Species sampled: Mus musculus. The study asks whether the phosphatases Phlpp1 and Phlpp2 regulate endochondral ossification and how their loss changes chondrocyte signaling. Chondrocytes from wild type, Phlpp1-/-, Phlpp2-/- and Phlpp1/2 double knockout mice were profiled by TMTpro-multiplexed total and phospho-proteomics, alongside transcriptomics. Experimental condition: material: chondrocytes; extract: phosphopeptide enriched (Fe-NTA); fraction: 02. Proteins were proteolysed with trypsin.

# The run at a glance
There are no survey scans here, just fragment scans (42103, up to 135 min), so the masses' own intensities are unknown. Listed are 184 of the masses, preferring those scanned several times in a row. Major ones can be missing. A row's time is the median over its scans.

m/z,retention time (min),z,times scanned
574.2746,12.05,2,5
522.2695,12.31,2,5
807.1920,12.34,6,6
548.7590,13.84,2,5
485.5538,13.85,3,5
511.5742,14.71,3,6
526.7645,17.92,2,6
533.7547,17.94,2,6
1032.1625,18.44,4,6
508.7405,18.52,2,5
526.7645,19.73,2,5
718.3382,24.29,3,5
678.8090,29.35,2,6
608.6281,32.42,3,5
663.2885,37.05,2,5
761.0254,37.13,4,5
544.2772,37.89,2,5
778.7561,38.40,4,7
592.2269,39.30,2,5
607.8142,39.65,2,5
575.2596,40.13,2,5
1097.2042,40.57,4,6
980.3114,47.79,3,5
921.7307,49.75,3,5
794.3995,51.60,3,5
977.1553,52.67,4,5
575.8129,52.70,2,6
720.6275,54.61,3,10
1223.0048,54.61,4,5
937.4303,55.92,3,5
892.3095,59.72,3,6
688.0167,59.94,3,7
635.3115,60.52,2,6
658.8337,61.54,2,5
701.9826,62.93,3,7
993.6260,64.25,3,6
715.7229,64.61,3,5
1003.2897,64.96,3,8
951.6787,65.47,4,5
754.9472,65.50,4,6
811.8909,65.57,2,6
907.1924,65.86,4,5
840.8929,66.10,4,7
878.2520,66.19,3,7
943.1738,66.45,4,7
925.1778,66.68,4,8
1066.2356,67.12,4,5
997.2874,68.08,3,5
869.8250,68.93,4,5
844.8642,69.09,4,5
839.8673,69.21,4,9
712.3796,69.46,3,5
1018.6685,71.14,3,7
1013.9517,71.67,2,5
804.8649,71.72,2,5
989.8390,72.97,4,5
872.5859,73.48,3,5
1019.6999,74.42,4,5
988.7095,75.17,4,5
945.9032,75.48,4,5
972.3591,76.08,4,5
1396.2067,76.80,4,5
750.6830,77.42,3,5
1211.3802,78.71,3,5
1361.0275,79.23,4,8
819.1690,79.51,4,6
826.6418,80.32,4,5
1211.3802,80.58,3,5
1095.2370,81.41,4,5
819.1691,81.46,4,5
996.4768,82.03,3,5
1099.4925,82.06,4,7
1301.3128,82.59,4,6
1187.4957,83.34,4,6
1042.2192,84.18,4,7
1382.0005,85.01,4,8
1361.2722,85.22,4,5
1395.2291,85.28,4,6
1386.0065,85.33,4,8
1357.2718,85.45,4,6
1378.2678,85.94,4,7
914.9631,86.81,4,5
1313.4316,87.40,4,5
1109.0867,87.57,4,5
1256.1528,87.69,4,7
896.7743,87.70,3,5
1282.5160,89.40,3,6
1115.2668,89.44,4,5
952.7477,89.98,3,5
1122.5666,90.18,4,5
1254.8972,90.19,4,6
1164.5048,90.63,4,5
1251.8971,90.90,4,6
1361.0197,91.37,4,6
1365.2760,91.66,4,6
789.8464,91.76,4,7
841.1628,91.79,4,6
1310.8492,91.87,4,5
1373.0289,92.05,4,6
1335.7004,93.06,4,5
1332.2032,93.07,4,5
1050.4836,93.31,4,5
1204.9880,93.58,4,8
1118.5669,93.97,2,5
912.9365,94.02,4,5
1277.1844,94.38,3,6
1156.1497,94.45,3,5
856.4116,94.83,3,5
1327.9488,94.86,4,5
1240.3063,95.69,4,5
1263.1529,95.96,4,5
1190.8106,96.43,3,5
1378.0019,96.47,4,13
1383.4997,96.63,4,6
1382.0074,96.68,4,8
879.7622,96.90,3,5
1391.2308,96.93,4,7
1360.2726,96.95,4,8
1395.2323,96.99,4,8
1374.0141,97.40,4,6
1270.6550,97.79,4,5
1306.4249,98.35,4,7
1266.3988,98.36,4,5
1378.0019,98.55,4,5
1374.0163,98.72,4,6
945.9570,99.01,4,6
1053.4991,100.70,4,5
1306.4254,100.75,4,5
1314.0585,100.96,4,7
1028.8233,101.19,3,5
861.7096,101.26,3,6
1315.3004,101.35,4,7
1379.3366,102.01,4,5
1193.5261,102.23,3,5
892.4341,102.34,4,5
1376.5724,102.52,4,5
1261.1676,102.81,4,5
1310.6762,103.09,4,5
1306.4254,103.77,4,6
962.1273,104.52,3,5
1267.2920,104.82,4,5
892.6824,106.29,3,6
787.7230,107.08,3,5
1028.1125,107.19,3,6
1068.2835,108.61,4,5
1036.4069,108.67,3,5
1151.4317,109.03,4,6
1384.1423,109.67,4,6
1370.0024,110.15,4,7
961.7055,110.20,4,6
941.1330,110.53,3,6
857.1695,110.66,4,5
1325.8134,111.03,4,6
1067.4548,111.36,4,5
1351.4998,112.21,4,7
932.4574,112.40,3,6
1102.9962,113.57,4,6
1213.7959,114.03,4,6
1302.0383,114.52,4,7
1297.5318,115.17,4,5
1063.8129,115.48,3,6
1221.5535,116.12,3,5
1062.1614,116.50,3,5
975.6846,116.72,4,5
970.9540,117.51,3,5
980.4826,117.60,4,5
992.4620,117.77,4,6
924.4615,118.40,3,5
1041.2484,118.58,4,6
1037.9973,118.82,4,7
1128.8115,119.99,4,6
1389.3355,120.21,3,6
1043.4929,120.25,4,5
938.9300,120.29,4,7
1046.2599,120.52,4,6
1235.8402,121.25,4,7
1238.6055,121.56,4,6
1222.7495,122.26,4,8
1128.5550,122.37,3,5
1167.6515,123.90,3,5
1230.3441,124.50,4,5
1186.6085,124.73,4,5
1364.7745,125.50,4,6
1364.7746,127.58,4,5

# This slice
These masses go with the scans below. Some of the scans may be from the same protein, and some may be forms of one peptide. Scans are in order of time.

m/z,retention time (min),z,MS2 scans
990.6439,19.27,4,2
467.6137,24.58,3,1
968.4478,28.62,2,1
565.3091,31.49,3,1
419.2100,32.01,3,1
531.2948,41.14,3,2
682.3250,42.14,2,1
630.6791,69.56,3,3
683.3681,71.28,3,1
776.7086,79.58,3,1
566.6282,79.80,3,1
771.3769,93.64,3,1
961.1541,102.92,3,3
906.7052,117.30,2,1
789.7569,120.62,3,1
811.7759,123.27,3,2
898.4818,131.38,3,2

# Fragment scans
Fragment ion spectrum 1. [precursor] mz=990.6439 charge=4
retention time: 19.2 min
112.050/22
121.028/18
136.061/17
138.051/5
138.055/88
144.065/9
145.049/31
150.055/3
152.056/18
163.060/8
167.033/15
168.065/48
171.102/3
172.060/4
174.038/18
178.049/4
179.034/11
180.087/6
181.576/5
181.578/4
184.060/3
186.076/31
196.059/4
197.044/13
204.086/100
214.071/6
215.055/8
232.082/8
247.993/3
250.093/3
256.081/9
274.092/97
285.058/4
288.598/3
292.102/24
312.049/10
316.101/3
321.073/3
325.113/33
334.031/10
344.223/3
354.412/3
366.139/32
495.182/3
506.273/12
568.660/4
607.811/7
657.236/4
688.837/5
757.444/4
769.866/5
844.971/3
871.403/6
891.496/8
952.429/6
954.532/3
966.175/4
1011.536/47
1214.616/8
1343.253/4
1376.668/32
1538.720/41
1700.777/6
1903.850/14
Possible sequences:
  [Acetyl]-MTC[Carbamidomethyl]GS[Phospho]YC[Carbamidomethyl]GGRAFSC[Carbamidomethyl]ISAC[Carbamidomethyl]GPRPGRC[Carbamidomethyl]C[Carbamidomethyl]IT[Phospho]AAPYR [less likely, 15%]
  [Acetyl]-MT[Phospho]C[Carbamidomethyl]GSYC[Carbamidomethyl]GGRAFSC[Carbamidomethyl]ISAC[Carbamidomethyl]GPRPGRC[Carbamidomethyl]C[Carbamidomethyl]IT[Phospho]AAPYR [less likely, 15%]
  [Acetyl]-MTC[Carbamidomethyl]GSYC[Carbamidomethyl]GGRAFS[Phospho]C[Carbamidomethyl]ISAC[Carbamidomethyl]GPRPGRC[Carbamidomethyl]C[Carbamidomethyl]IT[Phospho]AAPYR [less likely, 10%]
  [Acetyl]-MTC[Carbamidomethyl]GSYC[Carbamidomethyl]GGRAFSC[Carbamidomethyl]IS[Phospho]AC[Carbamidomethyl]GPRPGRC[Carbamidomethyl]C[Carbamidomethyl]IT[Phospho]AAPYR [less likely, 5%]
Identified fragments for the leading candidate:
506.273  y4
871.403  y7

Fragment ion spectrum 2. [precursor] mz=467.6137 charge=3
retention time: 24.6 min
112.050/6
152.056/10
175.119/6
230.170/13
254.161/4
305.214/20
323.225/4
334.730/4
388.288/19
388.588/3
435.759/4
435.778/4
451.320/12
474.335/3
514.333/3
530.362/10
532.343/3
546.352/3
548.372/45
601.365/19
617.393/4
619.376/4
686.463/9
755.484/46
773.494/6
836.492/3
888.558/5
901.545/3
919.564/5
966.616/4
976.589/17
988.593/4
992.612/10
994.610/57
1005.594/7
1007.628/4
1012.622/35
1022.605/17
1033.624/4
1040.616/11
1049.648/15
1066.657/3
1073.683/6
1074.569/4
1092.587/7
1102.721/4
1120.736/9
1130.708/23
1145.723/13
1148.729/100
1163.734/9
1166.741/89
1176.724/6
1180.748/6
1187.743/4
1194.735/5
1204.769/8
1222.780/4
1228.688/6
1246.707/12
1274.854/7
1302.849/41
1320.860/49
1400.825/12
Possible sequences:
  [Acetyl]-MPALLERPK[TMTpro] [highly likely, 90%]
Identified fragments:
305.214  intact tag
451.320  y1
530.362  y2-H2O
548.372  y2
686.463  y3-H2O
1130.708  y7
1400.825  precursor

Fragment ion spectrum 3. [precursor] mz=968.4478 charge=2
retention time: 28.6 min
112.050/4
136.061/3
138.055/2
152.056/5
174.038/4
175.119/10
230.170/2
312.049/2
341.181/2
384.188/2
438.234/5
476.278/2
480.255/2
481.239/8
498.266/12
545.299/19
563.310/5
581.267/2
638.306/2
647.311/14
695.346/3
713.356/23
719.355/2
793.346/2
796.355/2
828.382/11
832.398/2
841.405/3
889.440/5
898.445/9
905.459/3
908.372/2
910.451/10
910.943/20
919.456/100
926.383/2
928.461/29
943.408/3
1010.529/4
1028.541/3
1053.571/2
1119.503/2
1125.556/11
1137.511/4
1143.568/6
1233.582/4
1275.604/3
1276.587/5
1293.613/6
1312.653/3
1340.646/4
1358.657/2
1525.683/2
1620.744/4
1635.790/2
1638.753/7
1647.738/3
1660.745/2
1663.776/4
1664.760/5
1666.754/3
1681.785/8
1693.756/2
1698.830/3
Possible sequences:
  [TMTpro]-GGGS[Phospho]PPRDDSQPPER [almost certain, 99%]
Identified fragments:
175.119  y1
384.188  y3-NH3
476.278  b3
480.255  y4-H2O
481.239  y4-NH3
498.266  y4
545.299  b4-H3PO4
581.267  int(PPRDD)
638.306  y11-H2O²⁺
647.311  y11²⁺
695.346  y6-H2O
713.356  y6
719.355  b12-H3PO4²⁺
828.382  y7
832.398  b14-H3PO4²⁺
919.456  precursor-H3PO4²⁺
926.383  y8-NH3
943.408  y8
1010.529  b8-H3PO4
1125.556  b9-H3PO4
1275.604  y11-H2O
1276.587  y11-NH3
1293.613  y11
1340.646  b11-H3PO4

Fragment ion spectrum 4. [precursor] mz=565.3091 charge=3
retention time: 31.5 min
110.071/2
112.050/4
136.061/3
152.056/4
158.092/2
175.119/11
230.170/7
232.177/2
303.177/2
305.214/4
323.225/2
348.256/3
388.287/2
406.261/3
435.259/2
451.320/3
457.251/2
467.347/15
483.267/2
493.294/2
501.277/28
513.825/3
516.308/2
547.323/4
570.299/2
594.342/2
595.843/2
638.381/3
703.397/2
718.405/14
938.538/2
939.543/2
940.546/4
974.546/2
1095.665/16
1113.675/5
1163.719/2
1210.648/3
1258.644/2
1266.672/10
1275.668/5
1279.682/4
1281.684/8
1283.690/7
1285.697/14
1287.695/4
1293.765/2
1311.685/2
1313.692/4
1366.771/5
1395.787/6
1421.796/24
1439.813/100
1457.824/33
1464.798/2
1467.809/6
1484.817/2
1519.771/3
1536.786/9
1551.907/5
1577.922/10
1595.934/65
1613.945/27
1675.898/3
Possible sequences:
  [TMTpro]-TSTK[TMTpro]S[Phospho]PTQR [highly likely, 90%]
Identified fragments:
158.092  y1-NH3
175.119  y1
303.177  y2
305.214  intact tag
406.261  b1
483.267  y4-H2O
493.294  b2
501.277  y4
513.825  b4²⁺
570.299  y5-H3PO4
594.342  b3
595.843  y8-H3PO4²⁺
1095.665  b5-H3PO4
1293.765  b7-H3PO4

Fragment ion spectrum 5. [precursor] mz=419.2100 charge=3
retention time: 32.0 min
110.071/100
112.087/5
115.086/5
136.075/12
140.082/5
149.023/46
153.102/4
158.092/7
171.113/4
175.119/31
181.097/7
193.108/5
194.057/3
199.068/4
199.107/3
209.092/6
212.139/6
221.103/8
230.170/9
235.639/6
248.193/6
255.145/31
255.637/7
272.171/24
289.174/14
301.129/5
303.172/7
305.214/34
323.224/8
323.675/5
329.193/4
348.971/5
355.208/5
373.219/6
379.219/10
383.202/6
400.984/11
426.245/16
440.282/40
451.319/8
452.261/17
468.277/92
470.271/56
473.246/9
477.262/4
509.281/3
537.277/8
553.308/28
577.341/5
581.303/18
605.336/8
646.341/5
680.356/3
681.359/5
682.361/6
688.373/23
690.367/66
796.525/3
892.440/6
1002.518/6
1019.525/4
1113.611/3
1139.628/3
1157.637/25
Possible sequences:
  [TMTpro]-YHT[Phospho]PTPR [almost certain, 99%]
Identified fragments:
110.071  imm(H)
112.087  imm(R-NH3)
136.075  imm(Y)
158.092  y1-NH3
171.113  int(PT-CO)
175.119  y1
181.097  int(PT-H2O)
199.107  int(PT)
235.639  y4²⁺
255.145  y2-NH3
272.171  y2
303.172  b2²⁺
305.214  intact tag
355.208  y3-H2O
373.219  y3
440.282  a1
452.261  y4-H2O
468.277  b1
470.271  y4
553.308  y5-H3PO4
577.341  a2
605.336  b2
688.373  b3-H3PO4
690.367  y6-H3PO4

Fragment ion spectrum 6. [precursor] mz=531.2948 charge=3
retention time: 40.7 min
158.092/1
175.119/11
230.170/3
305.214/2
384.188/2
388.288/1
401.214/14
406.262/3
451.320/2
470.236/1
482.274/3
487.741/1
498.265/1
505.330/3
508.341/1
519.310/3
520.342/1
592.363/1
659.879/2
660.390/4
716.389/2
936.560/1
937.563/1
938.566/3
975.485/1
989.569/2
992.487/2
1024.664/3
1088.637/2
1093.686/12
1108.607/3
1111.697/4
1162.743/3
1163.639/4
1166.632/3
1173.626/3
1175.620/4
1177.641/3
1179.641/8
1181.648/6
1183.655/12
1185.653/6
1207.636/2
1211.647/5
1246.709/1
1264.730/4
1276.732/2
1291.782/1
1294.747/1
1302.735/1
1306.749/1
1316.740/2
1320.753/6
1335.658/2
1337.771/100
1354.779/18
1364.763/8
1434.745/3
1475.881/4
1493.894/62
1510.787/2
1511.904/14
Possible sequences:
  [TMTpro]-TVSK[TMTpro]S[Phospho]PER [highly likely, 90%]
Identified fragments:
158.092  y1-NH3
175.119  y1
305.214  intact tag
384.188  y3-NH3
401.214  y3
406.262  b1
470.236  y4-H3PO4
505.330  b2
592.363  b3
660.390  b7-H3PO4²⁺
989.569  y6-H3PO4
1024.664  b4
1088.637  y7-H3PO4
1093.686  b5-H3PO4

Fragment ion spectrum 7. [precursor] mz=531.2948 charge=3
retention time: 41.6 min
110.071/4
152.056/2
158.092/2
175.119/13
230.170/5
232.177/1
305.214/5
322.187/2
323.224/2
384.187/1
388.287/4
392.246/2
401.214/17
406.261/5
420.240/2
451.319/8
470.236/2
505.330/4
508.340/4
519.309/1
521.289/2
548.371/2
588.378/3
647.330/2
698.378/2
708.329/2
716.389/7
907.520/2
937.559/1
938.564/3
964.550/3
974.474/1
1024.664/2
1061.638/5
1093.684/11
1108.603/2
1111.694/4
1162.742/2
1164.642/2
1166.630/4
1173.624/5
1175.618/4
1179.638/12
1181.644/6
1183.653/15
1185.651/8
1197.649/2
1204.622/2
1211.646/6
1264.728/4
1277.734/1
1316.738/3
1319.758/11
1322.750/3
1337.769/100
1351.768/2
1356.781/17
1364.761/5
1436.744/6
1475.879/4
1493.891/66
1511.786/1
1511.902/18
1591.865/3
Same precursor as scan 6. Shared peaks include that scan's b1, b2, b4, y1 and y3.
Possible sequences:
  [TMTpro]-TVSK[TMTpro]S[Phospho]PER [highly likely, 90%]
Identified fragments:
158.092  y1-NH3
175.119  y1
305.214  intact tag
384.187  y3-NH3
401.214  y3
406.261  b1
470.236  y4-H3PO4
505.330  b2
1024.664  b4
1093.684  b5-H3PO4
1591.865  precursor

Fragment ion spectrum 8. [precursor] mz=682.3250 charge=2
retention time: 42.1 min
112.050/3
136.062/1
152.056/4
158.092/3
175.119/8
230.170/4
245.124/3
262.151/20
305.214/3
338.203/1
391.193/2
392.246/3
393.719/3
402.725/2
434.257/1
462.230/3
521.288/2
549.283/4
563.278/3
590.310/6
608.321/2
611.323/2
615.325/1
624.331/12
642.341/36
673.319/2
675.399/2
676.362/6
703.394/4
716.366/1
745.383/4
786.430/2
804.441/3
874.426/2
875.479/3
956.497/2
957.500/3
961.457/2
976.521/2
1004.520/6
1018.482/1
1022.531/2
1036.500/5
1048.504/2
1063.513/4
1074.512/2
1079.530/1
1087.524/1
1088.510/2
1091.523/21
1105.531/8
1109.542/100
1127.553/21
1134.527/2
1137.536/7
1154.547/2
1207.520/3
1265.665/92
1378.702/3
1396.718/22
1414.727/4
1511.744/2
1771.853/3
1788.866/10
Possible sequences:
  [TMTpro]-SES[Phospho]LTAESR [almost certain, 99%]
Identified fragments:
158.092  y1-NH3
175.119  y1
245.124  y2-NH3
262.151  y2
305.214  intact tag
391.193  y3
392.246  b1
462.230  y4
521.288  b2
563.278  y5
590.310  b3-H3PO4
673.319  precursor-H2O²⁺
676.362  y6
703.394  b4-H3PO4
745.383  y7-H3PO4
804.441  b5-H3PO4
874.426  y8-H3PO4
875.479  b6-H3PO4
1004.520  b7-H3PO4

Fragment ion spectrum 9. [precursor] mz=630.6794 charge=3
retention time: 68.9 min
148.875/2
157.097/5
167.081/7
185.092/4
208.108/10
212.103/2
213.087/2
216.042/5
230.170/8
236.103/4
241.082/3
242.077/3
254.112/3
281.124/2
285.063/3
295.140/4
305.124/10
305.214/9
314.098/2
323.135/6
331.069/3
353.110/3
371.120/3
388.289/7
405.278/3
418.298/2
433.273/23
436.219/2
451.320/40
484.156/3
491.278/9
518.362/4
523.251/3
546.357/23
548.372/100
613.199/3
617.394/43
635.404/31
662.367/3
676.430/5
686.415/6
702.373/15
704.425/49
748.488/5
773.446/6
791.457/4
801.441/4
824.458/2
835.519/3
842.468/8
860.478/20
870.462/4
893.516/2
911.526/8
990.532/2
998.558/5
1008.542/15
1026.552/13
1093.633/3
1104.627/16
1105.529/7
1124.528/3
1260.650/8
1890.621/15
Possible sequences:
  [TMTpro]-QIASSS[Phospho]PSLSPK[TMTpro] [highly likely, 95%]
Identified fragments:
157.097  int(PS-CO)
167.081  int(PS-H2O)
185.092  int(PS)
305.214  intact tag
405.278  a1
433.273  b1
451.320  y1
518.362  a2
546.357  b2
548.372  y2
617.394  b3
635.404  y3
676.430  a4
686.415  b4-H2O
704.425  b4
748.488  y4
773.446  b5-H2O
791.457  b5
835.519  y5
860.478  b6-H3PO4
1124.528  b8-H2O

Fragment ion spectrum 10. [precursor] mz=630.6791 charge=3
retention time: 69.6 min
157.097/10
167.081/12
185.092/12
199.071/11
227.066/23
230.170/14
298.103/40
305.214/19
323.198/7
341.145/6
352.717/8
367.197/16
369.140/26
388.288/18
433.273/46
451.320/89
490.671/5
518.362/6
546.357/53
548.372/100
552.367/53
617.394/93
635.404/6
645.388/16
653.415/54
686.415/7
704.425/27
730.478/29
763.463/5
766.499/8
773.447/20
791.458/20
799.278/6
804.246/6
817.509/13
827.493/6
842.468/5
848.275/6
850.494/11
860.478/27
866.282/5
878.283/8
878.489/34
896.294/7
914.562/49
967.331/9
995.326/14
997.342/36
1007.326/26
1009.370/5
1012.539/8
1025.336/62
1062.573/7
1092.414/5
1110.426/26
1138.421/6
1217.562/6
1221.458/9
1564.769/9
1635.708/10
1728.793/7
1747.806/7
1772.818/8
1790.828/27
The same precursor as scan 9. A modification may sit on another residue here, which would move the fragments between the two sites. The peaks in common include that scan's b1, b2, b3, b4, b5, y1 and y2.
Possible sequences:
  [TMTpro]-QIASSSPSLS[Phospho]PK[TMTpro] [highly likely, 95%]
Identified fragments:
157.097  int(SP-CO)
167.081  int(SP-H2O)
185.092  int(SP)
305.214  intact tag
433.273  b1
451.320  y1
518.362  a2
546.357  b2
548.372  y2
617.394  b3
686.415  b4-H2O
704.425  b4
730.478  y4-H3PO4
763.463  a5
773.447  b5-H2O
791.458  b5
817.509  y5-H3PO4
850.494  a6
860.478  b6-H2O
878.489  b6
914.562  y6-H3PO4
1012.539  y6
1062.573  b8

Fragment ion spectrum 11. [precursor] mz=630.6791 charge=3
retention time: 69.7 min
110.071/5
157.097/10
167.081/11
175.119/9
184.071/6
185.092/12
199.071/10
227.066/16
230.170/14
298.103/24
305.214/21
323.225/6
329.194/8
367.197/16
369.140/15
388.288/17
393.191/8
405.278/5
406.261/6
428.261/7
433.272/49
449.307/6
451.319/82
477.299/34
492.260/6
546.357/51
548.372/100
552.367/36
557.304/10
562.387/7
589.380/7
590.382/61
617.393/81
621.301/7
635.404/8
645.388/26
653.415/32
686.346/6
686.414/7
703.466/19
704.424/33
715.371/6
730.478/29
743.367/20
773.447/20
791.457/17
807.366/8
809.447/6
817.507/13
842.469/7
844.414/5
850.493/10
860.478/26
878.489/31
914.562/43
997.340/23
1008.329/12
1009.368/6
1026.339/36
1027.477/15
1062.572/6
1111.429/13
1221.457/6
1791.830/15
Same precursor as scan 10 and at about the same time. Shared peaks include scan 10's b2, b3, b4, b5, b6, b8, y1 and y2.
Possible sequences:
  [TMTpro]-QIASSSPSLS[Phospho]PK[TMTpro] [almost certain, 99%]
Identified fragments:
157.097  int(SP-CO)
167.081  int(SP-H2O)
185.092  int(SP)
305.214  intact tag
405.278  a1
433.272  b1
451.319  y1
546.357  b2
548.372  y2
617.393  b3
686.414  b4-H2O
704.424  b4
715.371  y3
730.478  y4-H3PO4
773.447  b5-H2O
791.457  b5
817.507  y5-H3PO4
850.493  a6
860.478  b6-H2O
878.489  b6
914.562  y6-H3PO4
1062.572  b8

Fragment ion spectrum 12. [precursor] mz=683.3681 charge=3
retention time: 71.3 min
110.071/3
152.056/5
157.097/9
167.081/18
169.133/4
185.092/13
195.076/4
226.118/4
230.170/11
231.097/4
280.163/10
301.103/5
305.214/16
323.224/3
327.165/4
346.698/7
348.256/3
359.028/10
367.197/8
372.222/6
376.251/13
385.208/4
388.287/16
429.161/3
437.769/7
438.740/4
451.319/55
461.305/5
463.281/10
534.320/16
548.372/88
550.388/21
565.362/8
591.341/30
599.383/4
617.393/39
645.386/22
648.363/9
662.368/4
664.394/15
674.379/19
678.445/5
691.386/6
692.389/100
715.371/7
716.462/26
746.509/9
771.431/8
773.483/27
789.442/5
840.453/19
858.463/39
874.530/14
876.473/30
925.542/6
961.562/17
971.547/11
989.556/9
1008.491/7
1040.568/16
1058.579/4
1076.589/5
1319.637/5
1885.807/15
Possible sequences:
  [TMTpro]-ASAGTPSLSTGVS[Phospho]PK[TMTpro] [almost certain, 99%]
Identified fragments:
157.097  int(GV)
167.081  int(PS-H2O)
185.092  int(PS)
305.214  intact tag
327.165  int(AGTP)
348.256  a1
376.251  b1
385.208  int(PSLS)
437.769  y6-H3PO4²⁺
451.319  y1
463.281  b2
534.320  b3
548.372  y2
591.341  b4
617.393  y3-H3PO4
664.394  a5
674.379  b5-H2O
692.389  b5
715.371  y3
716.462  y4-H3PO4
771.431  b6-H2O
773.483  y5-H3PO4
789.442  b6
858.463  b7-H2O
874.530  y6-H3PO4
876.473  b7
961.562  y7-H3PO4
971.547  b8-H2O
989.556  b8
1058.579  b9-H2O
1076.589  b9

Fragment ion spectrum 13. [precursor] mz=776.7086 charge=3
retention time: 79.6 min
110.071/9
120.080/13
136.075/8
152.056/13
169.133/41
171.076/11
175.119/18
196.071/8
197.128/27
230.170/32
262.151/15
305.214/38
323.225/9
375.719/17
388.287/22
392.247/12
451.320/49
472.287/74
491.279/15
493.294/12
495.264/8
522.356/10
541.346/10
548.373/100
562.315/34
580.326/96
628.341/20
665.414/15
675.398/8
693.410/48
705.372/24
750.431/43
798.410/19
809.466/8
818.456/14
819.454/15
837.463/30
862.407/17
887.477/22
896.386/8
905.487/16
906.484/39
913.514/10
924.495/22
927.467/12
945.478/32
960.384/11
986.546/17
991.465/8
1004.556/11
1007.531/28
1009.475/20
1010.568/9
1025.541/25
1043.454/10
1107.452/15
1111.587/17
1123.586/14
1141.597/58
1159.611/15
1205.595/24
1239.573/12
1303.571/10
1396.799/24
Possible sequences:
  [TMTpro]-STSIGSSTPVFSM[Oxidation]SS[Phospho]PISR [more likely than not, 80%]
  [TMTpro]-STSIGSSTPVFSM[Oxidation]S[Phospho]SPISR [less likely, 15%]
Identified fragments for the leading candidate:
120.080  imm(F)
169.133  int(PV-CO)
175.119  y1
197.128  int(PV)
262.151  y2
305.214  intact tag
392.247  b1
472.287  y4
493.294  b2
562.315  b3-H2O
580.326  b3
628.341  y6-H3PO4
665.414  a4
675.398  b4-H2O
693.410  b4
750.431  b5
809.466  a6
819.454  b6-H2O
837.463  b6
862.407  y8-H3PO4
896.386  y8-CH4SO
906.484  b7-H2O
924.495  b7
960.384  y8
1007.531  b8-H2O
1009.475  y9-H3PO4
1025.541  b8
1043.454  y9-CH4SO
1107.452  y9
1205.595  y11-H3PO4
1239.573  y11-CH4SO
1303.571  y11

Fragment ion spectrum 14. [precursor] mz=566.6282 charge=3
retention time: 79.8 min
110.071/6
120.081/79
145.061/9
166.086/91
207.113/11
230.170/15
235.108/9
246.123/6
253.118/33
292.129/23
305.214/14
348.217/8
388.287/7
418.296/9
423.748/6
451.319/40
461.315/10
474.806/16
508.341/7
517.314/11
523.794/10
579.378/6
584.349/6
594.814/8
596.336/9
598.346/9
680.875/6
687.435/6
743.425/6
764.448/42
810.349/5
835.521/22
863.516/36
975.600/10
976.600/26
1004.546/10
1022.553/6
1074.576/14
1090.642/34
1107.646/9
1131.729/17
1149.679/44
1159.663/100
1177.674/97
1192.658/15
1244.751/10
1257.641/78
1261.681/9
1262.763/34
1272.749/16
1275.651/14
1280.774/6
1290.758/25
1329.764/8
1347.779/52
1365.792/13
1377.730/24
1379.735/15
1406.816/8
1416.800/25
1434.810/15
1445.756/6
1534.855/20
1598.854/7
Possible sequences:
  [TMTpro]-RPHS[Phospho]VIGGSLGSF [almost certain, 99%]
Identified fragments:
110.071  imm(H)
120.081  imm(F)
145.061  int(GS)
166.086  y1
235.108  y2-H2O
253.118  y2
292.129  y3-H2O
305.214  intact tag
348.217  b3²⁺
461.315  b1
517.314  b7-H3PO4²⁺
594.814  b8²⁺
764.448  b4-H3PO4
863.516  b5-H3PO4
976.600  b6-H3PO4
1074.576  b6
1090.642  b8-H3PO4
1177.674  b9-H3PO4
1257.641  b9-H2O
1275.651  b9
1290.758  b10-H3PO4
1347.779  b11-H3PO4
1434.810  b12-H3PO4
1445.756  b11

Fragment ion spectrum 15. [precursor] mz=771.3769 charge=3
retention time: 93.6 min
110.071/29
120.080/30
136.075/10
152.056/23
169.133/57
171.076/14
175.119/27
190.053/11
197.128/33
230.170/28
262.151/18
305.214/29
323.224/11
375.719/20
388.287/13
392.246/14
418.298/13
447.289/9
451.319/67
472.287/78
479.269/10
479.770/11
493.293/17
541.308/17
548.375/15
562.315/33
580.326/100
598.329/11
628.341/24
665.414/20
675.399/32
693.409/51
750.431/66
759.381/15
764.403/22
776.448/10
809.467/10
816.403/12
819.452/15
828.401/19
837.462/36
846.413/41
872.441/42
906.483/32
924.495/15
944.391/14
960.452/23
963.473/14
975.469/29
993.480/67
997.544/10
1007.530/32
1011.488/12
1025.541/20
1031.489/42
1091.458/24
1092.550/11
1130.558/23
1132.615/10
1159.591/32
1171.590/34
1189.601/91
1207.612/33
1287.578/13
Possible sequences:
  [TMTpro]-STSIGSSTPVFSMSS[Phospho]PISR [highly likely, 95%]
Identified fragments:
120.080  imm(F)
169.133  int(PV-CO)
175.119  y1
197.128  int(PV)
262.151  y2
305.214  intact tag
392.246  b1
472.287  y4
493.293  b2
541.308  y5-H3PO4
562.315  b3-H2O
580.326  b3
628.341  y6-H3PO4
665.414  a4
675.399  b4-H2O
693.409  b4
750.431  b5
759.381  y7-H3PO4
809.467  a6
819.452  b6-H2O
837.462  b6
846.413  y8-H3PO4
906.483  b7-H2O
924.495  b7
944.391  y8
993.480  y9-H3PO4
997.544  a8
1007.530  b8-H2O
1025.541  b8
1091.458  y9
1092.550  y10-H3PO4
1189.601  y11-H3PO4
1287.578  y11

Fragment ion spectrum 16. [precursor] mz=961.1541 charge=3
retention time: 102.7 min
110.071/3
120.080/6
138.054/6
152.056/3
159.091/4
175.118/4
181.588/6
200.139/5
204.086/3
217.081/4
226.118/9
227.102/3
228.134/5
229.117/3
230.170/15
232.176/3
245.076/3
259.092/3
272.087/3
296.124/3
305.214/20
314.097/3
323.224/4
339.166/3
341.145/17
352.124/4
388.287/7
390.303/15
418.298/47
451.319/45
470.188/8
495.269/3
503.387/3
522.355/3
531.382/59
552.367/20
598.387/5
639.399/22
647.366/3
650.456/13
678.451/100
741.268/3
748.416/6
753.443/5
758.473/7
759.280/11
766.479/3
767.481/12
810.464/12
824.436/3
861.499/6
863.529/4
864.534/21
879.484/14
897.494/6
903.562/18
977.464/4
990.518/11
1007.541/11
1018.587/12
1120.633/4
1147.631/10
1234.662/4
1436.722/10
Possible sequences:
  [TMTpro]-IIFPQDESSDLNLQS[Phospho]GNSTK[TMTpro] [almost certain, 99%]
Identified fragments:
120.080  imm(F)
200.139  int(LN-CO)
217.081  int(ES)
226.118  int(PQ)
228.134  int(LN)
229.117  int(DL)
245.076  int(DE)
305.214  intact tag
341.145  int(PQD)
390.303  a1
418.298  b1
451.319  y1
470.188  int(PQDE)
503.387  a2
531.382  b2
552.367  y2
639.399  y3
650.456  a3
678.451  b3
753.443  y4
810.464  y5
879.484  y6-H3PO4
903.562  b5
977.464  y6
1007.541  y7-H3PO4
1018.587  b6
1120.633  y8-H3PO4
1147.631  b7
1234.662  b8
1436.722  b10

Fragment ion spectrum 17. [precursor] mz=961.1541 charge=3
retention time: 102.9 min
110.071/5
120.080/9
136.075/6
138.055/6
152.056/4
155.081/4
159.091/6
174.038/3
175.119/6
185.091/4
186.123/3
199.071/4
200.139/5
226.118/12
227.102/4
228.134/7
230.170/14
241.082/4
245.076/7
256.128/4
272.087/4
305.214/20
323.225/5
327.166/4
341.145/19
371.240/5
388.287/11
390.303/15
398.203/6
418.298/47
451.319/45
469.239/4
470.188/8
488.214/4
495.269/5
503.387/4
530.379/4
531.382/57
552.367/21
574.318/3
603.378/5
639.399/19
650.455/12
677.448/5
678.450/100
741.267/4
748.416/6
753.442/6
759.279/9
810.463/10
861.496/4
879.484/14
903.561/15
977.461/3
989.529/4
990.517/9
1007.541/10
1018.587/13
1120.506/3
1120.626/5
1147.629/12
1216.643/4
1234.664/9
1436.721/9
Same precursor as scan 16 and at about the same time. Recurring here: that scan's b8, b10, y1, y2, y3, y4, y5 and y6.
Possible sequences:
  [TMTpro]-IIFPQDESSDLNLQS[Phospho]GNSTK[TMTpro] [almost certain, 99%]
Identified fragments:
120.080  imm(F)
200.139  int(LN-CO)
226.118  int(PQ)
228.134  int(LN)
245.076  int(DE)
305.214  intact tag
341.145  int(PQD)
390.303  a1
418.298  b1
451.319  y1
470.188  int(PQDE)
488.214  int(FPQD)
503.387  a2
531.382  b2
552.367  y2
639.399  y3
650.455  a3
678.450  b3
753.442  y4
810.463  y5
879.484  y6-H3PO4
903.561  b5
977.461  y6
1007.541  y7-H3PO4
1018.587  b6
1120.626  y8-H3PO4
1147.629  b7
1216.643  b8-H2O
1234.664  b8
1436.721  b10

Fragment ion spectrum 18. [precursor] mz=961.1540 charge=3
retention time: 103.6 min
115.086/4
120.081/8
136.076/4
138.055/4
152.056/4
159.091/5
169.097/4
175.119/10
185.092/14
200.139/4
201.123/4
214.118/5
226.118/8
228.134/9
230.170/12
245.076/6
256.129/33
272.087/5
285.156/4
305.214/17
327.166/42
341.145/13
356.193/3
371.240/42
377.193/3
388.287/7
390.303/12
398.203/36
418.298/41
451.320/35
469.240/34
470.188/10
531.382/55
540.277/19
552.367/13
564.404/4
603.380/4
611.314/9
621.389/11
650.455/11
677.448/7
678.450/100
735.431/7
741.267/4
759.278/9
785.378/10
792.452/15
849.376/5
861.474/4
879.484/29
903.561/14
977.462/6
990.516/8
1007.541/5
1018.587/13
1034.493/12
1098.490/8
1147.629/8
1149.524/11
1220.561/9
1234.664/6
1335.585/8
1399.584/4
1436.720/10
Same precursor as scan 16. A modification may sit on another residue here, which would move the fragments between the two sites. Shared peaks include that scan's b5, b6, b7, b8, b10, y1, y2 and y6.
Possible sequences:
  [TMTpro]-IIFPQDESSDLNLQSGNS[Phospho]TK[TMTpro] [almost certain, 98%]
Identified fragments:
120.081  imm(F)
200.139  int(LN-CO)
226.118  int(PQ)
228.134  int(LN)
245.076  int(DE)
305.214  intact tag
341.145  int(PQD)
356.193  int(NLQ)
390.303  a1
418.298  b1
451.320  y1
470.188  int(PQDE)
531.382  b2
552.367  y2
621.389  y3-H3PO4
650.455  a3
678.450  b3
735.431  y4-H3PO4
792.452  y5-H3PO4
879.484  y6-H3PO4
903.561  b5
977.462  y6
1007.541  y7-H3PO4
1018.587  b6
1147.629  b7
1234.664  b8
1436.720  b10

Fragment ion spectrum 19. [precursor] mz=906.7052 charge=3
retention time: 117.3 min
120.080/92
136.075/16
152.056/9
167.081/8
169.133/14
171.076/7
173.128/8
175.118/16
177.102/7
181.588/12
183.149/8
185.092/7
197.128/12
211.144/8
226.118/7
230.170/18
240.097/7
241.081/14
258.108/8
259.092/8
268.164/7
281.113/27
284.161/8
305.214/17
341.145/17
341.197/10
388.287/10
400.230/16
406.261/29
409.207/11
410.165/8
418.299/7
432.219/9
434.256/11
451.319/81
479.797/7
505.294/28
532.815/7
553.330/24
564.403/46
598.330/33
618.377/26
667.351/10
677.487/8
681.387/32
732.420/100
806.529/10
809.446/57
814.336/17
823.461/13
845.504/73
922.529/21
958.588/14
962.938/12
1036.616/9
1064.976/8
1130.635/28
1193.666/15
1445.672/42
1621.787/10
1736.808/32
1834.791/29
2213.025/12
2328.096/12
Possible sequences: none found

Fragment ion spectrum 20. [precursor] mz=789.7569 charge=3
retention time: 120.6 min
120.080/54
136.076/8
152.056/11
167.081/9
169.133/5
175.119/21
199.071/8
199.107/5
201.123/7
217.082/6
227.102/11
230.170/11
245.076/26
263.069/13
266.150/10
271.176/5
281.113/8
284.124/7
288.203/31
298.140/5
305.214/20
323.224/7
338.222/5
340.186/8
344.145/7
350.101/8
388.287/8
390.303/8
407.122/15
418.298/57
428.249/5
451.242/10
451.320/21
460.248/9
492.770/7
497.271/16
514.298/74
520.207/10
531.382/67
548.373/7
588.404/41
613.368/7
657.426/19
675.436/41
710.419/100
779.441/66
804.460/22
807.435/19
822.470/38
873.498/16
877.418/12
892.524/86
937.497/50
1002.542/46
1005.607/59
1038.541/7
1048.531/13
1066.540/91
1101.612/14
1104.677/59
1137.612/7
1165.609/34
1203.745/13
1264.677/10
Possible sequences:
  [TMTpro]-LLGSM[Oxidation]DEVVLLS[Phospho]PVPELR [almost certain, 99%]
Identified fragments:
175.119  y1
199.107  int(PE-CO)
217.082  int(DE-CO)
227.102  int(PE)
245.076  int(DE)
263.069  int(M[Oxidation]D)
271.176  y2-NH3
288.203  y2
305.214  intact tag
340.186  int(PEL)
344.145  int(DEV)
350.101  int(SM[Oxidation]D)
390.303  a1
407.122  int(GSM[Oxidation]D)
418.298  b1
497.271  y4-NH3
514.298  y4
531.382  b2
588.404  b3
613.368  y5
657.426  b4-H2O
675.436  b4
710.419  y6
779.441  y7-H3PO4
804.460  b5-H2O
822.470  b5
873.498  b6-CH4SO
877.418  y7
892.524  y8-H3PO4
937.497  b6
1002.542  b7-CH4SO
1005.607  y9-H3PO4
1038.541  a7
1048.531  b7-H2O
1066.540  b7
1101.612  b8-CH4SO
1104.677  y10-H3PO4
1137.612  a8
1165.609  b8
1203.745  y11-H3PO4
1264.677  b9

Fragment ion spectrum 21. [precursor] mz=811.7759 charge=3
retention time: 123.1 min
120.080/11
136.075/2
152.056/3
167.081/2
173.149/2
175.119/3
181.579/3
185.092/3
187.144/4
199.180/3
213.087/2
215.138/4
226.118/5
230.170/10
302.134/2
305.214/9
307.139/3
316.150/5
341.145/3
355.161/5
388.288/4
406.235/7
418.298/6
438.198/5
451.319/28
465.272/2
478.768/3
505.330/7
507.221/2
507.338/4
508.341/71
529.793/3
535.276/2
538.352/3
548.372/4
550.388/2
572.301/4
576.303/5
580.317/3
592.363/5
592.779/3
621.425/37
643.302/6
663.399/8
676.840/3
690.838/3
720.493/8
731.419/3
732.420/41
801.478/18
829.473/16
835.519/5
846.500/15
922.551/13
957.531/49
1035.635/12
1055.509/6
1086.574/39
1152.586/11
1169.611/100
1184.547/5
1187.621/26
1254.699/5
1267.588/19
Possible sequences:
  [TMTpro]-LSSAS[Phospho]PQETIISDVLGK[TMTpro] [almost certain, 99%]
Identified fragments:
187.144  int(TI-CO)
215.138  int(TI)
226.118  int(PQ)
302.134  int(SDV)
305.214  intact tag
316.150  int(ISD)
355.161  int(PQE)
418.298  b1
451.319  y1
505.330  b2
508.341  y2
592.363  b3
621.425  y3
663.399  b4
720.493  y4
732.420  b5-H3PO4
829.473  b6-H3PO4
835.519  y5
922.551  y6
957.531  b7-H3PO4
1035.635  y7
1055.509  b7
1086.574  b8-H3PO4
1184.547  b8
1187.621  b9-H3PO4
1267.588  b9-H2O

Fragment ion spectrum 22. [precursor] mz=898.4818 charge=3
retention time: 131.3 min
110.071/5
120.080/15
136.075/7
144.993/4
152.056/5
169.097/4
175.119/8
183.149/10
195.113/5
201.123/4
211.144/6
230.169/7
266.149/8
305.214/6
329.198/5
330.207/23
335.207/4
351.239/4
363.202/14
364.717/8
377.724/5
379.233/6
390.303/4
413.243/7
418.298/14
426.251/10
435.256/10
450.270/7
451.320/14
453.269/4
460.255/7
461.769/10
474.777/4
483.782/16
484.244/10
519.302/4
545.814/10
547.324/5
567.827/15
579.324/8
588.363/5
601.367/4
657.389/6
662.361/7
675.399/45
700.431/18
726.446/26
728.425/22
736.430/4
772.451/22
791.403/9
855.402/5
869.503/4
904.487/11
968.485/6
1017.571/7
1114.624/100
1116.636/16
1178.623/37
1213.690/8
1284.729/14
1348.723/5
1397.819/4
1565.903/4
Possible sequences:
  [TMTpro]-LSTS[Phospho]PPPPAIAVPLLEM[Oxidation]GFSLR [more likely than not, 70%]
  [TMTpro]-LST[Phospho]SPPPPAIAVPLLEM[Oxidation]GFSLR [less likely, 10%]
  [TMTpro]-LS[Phospho]TSPPPPAIAVPLLEM[Oxidation]GFSLR [less likely, 5%]
Identified fragments for the leading candidate:
120.080  imm(F)
175.119  y1
266.149  int(PPA)
305.214  intact tag
363.202  int(PPPA)
379.233  int(PPAI)
390.303  a1
418.298  b1
450.270  int(PPAIA)
453.269  int(PLLE)
460.255  int(PPPPA)
547.324  int(PPPAIA)
579.324  y5
588.363  b3-H2O
662.361  y6-CH4SO
675.399  b4-H3PO4
772.451  b5-H3PO4
791.403  y7-CH4SO
855.402  y7
869.503  b6-H3PO4
904.487  y8-CH4SO
968.485  y8
1017.571  y9-CH4SO
1114.624  y10-CH4SO
1178.623  y10
1213.690  y11-CH4SO
1284.729  y12-CH4SO
1348.723  y12
1397.819  y13-CH4SO
1565.903  y15-CH4SO

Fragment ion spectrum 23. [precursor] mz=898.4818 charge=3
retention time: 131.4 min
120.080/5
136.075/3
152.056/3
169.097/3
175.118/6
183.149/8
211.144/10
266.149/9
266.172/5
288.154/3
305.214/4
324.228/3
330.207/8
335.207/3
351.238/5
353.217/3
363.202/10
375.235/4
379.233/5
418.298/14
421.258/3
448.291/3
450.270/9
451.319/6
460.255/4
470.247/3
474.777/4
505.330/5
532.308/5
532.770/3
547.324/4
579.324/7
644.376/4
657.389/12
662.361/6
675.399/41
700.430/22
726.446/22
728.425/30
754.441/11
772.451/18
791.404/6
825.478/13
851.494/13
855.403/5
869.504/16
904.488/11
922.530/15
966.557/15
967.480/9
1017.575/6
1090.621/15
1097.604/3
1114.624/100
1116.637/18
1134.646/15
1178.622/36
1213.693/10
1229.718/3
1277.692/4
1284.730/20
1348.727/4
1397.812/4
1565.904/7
Possible sequences:
  [TMTpro]-LSTS[Phospho]PPPPAIAVPLLEM[Oxidation]GFSLR [highly likely, 90%]
  [TMTpro]-LST[Phospho]SPPPPAIAVPLLEM[Oxidation]GFSLR [less likely, 10%]
Identified fragments for the leading candidate:
120.080  imm(F)
175.118  y1
266.149  int(PPA)
305.214  intact tag
324.228  int(PLL)
353.217  int(PAIA)
363.202  int(PPPA)
375.235  y3
379.233  int(PPAI)
418.298  b1
450.270  int(PPAIA)
460.255  int(PPPPA)
505.330  b2
532.770  y9-NH3²⁺
547.324  int(PPPAIA)
579.324  y5
662.361  y6-CH4SO
675.399  b4-H3PO4
772.451  b5-H3PO4
791.404  y7-CH4SO
855.403  y7
869.504  b6-H3PO4
904.488  y8-CH4SO
966.557  b7-H3PO4
967.480  b6
1017.575  y9-CH4SO
1114.624  y10-CH4SO
1134.646  b9-H3PO4
1178.622  y10
1213.693  y11-CH4SO
1277.692  y11
1284.730  y12-CH4SO
1348.727  y12
1397.812  y13-CH4SO
1565.904  y15-CH4SO

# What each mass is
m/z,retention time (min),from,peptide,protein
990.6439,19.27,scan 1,[Acetyl]-MTC[Carbamidomethyl]GS[Phospho]YC[Carbamidomethyl]GGRAFSC[Carbamidomethyl]ISAC[Carbamidomethyl]GPRPGRC[Carbamidomethyl]C[Carbamidomethyl]IT[Phospho]AAPYR (only a guess),-
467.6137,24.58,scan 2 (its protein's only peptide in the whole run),[Acetyl]-MPALLERPK[TMTpro],Gps2 (rests on one peptide)
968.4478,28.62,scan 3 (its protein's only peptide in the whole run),[TMTpro]-GGGS[Phospho]PPRDDSQPPER,Brf1 (rests on one peptide)
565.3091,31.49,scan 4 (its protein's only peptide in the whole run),[TMTpro]-TSTK[TMTpro]S[Phospho]PTQR,Plekhm2 (rests on one peptide)
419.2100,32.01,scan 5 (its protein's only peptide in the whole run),[TMTpro]-YHT[Phospho]PTPR,Sec16b (rests on one peptide)
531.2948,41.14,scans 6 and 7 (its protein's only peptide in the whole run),[TMTpro]-TVSK[TMTpro]S[Phospho]PER,Arid4b (rests on one peptide)
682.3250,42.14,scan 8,[TMTpro]-SES[Phospho]LTAESR,Herc1
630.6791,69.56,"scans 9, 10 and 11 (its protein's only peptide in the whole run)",[TMTpro]-QIASSSPSLS[Phospho]PK[TMTpro],Tanc1 (rests on one peptide)
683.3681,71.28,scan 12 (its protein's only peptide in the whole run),[TMTpro]-ASAGTPSLSTGVS[Phospho]PK[TMTpro],Dot1l (rests on one peptide)
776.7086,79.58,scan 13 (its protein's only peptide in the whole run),[TMTpro]-STSIGSSTPVFSM[Oxidation]SS[Phospho]PISR (site uncertain),Adgrf5 (rests on one peptide)
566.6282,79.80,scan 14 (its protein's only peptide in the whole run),[TMTpro]-RPHS[Phospho]VIGGSLGSF,Cdk17 (rests on one peptide)
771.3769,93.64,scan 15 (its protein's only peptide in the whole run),[TMTpro]-STSIGSSTPVFSMSS[Phospho]PISR,Adgrf5 (rests on one peptide)
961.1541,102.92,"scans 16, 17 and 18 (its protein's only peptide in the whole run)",[TMTpro]-IIFPQDESSDLNLQS[Phospho]GNSTK[TMTpro],Trpm7 (rests on one peptide)
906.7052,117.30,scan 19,unknown,-
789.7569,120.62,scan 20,[TMTpro]-LLGSM[Oxidation]DEVVLLS[Phospho]PVPELR,Anapc1
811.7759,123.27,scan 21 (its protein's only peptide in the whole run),[TMTpro]-LSSAS[Phospho]PQETIISDVLGK[TMTpro],Ccp110 (rests on one peptide)
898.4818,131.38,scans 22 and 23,[TMTpro]-LSTS[Phospho]PPPPAIAVPLLEM[Oxidation]GFSLR (site uncertain),Herc1

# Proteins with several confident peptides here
- Scans 8, 22 and 23: 2 peptides of HECT-type E3 ubiquitin transferase (Herc1, E9PZP8). These scans cover residues 1489-1497 and 2742-2763 of its 4859 residues.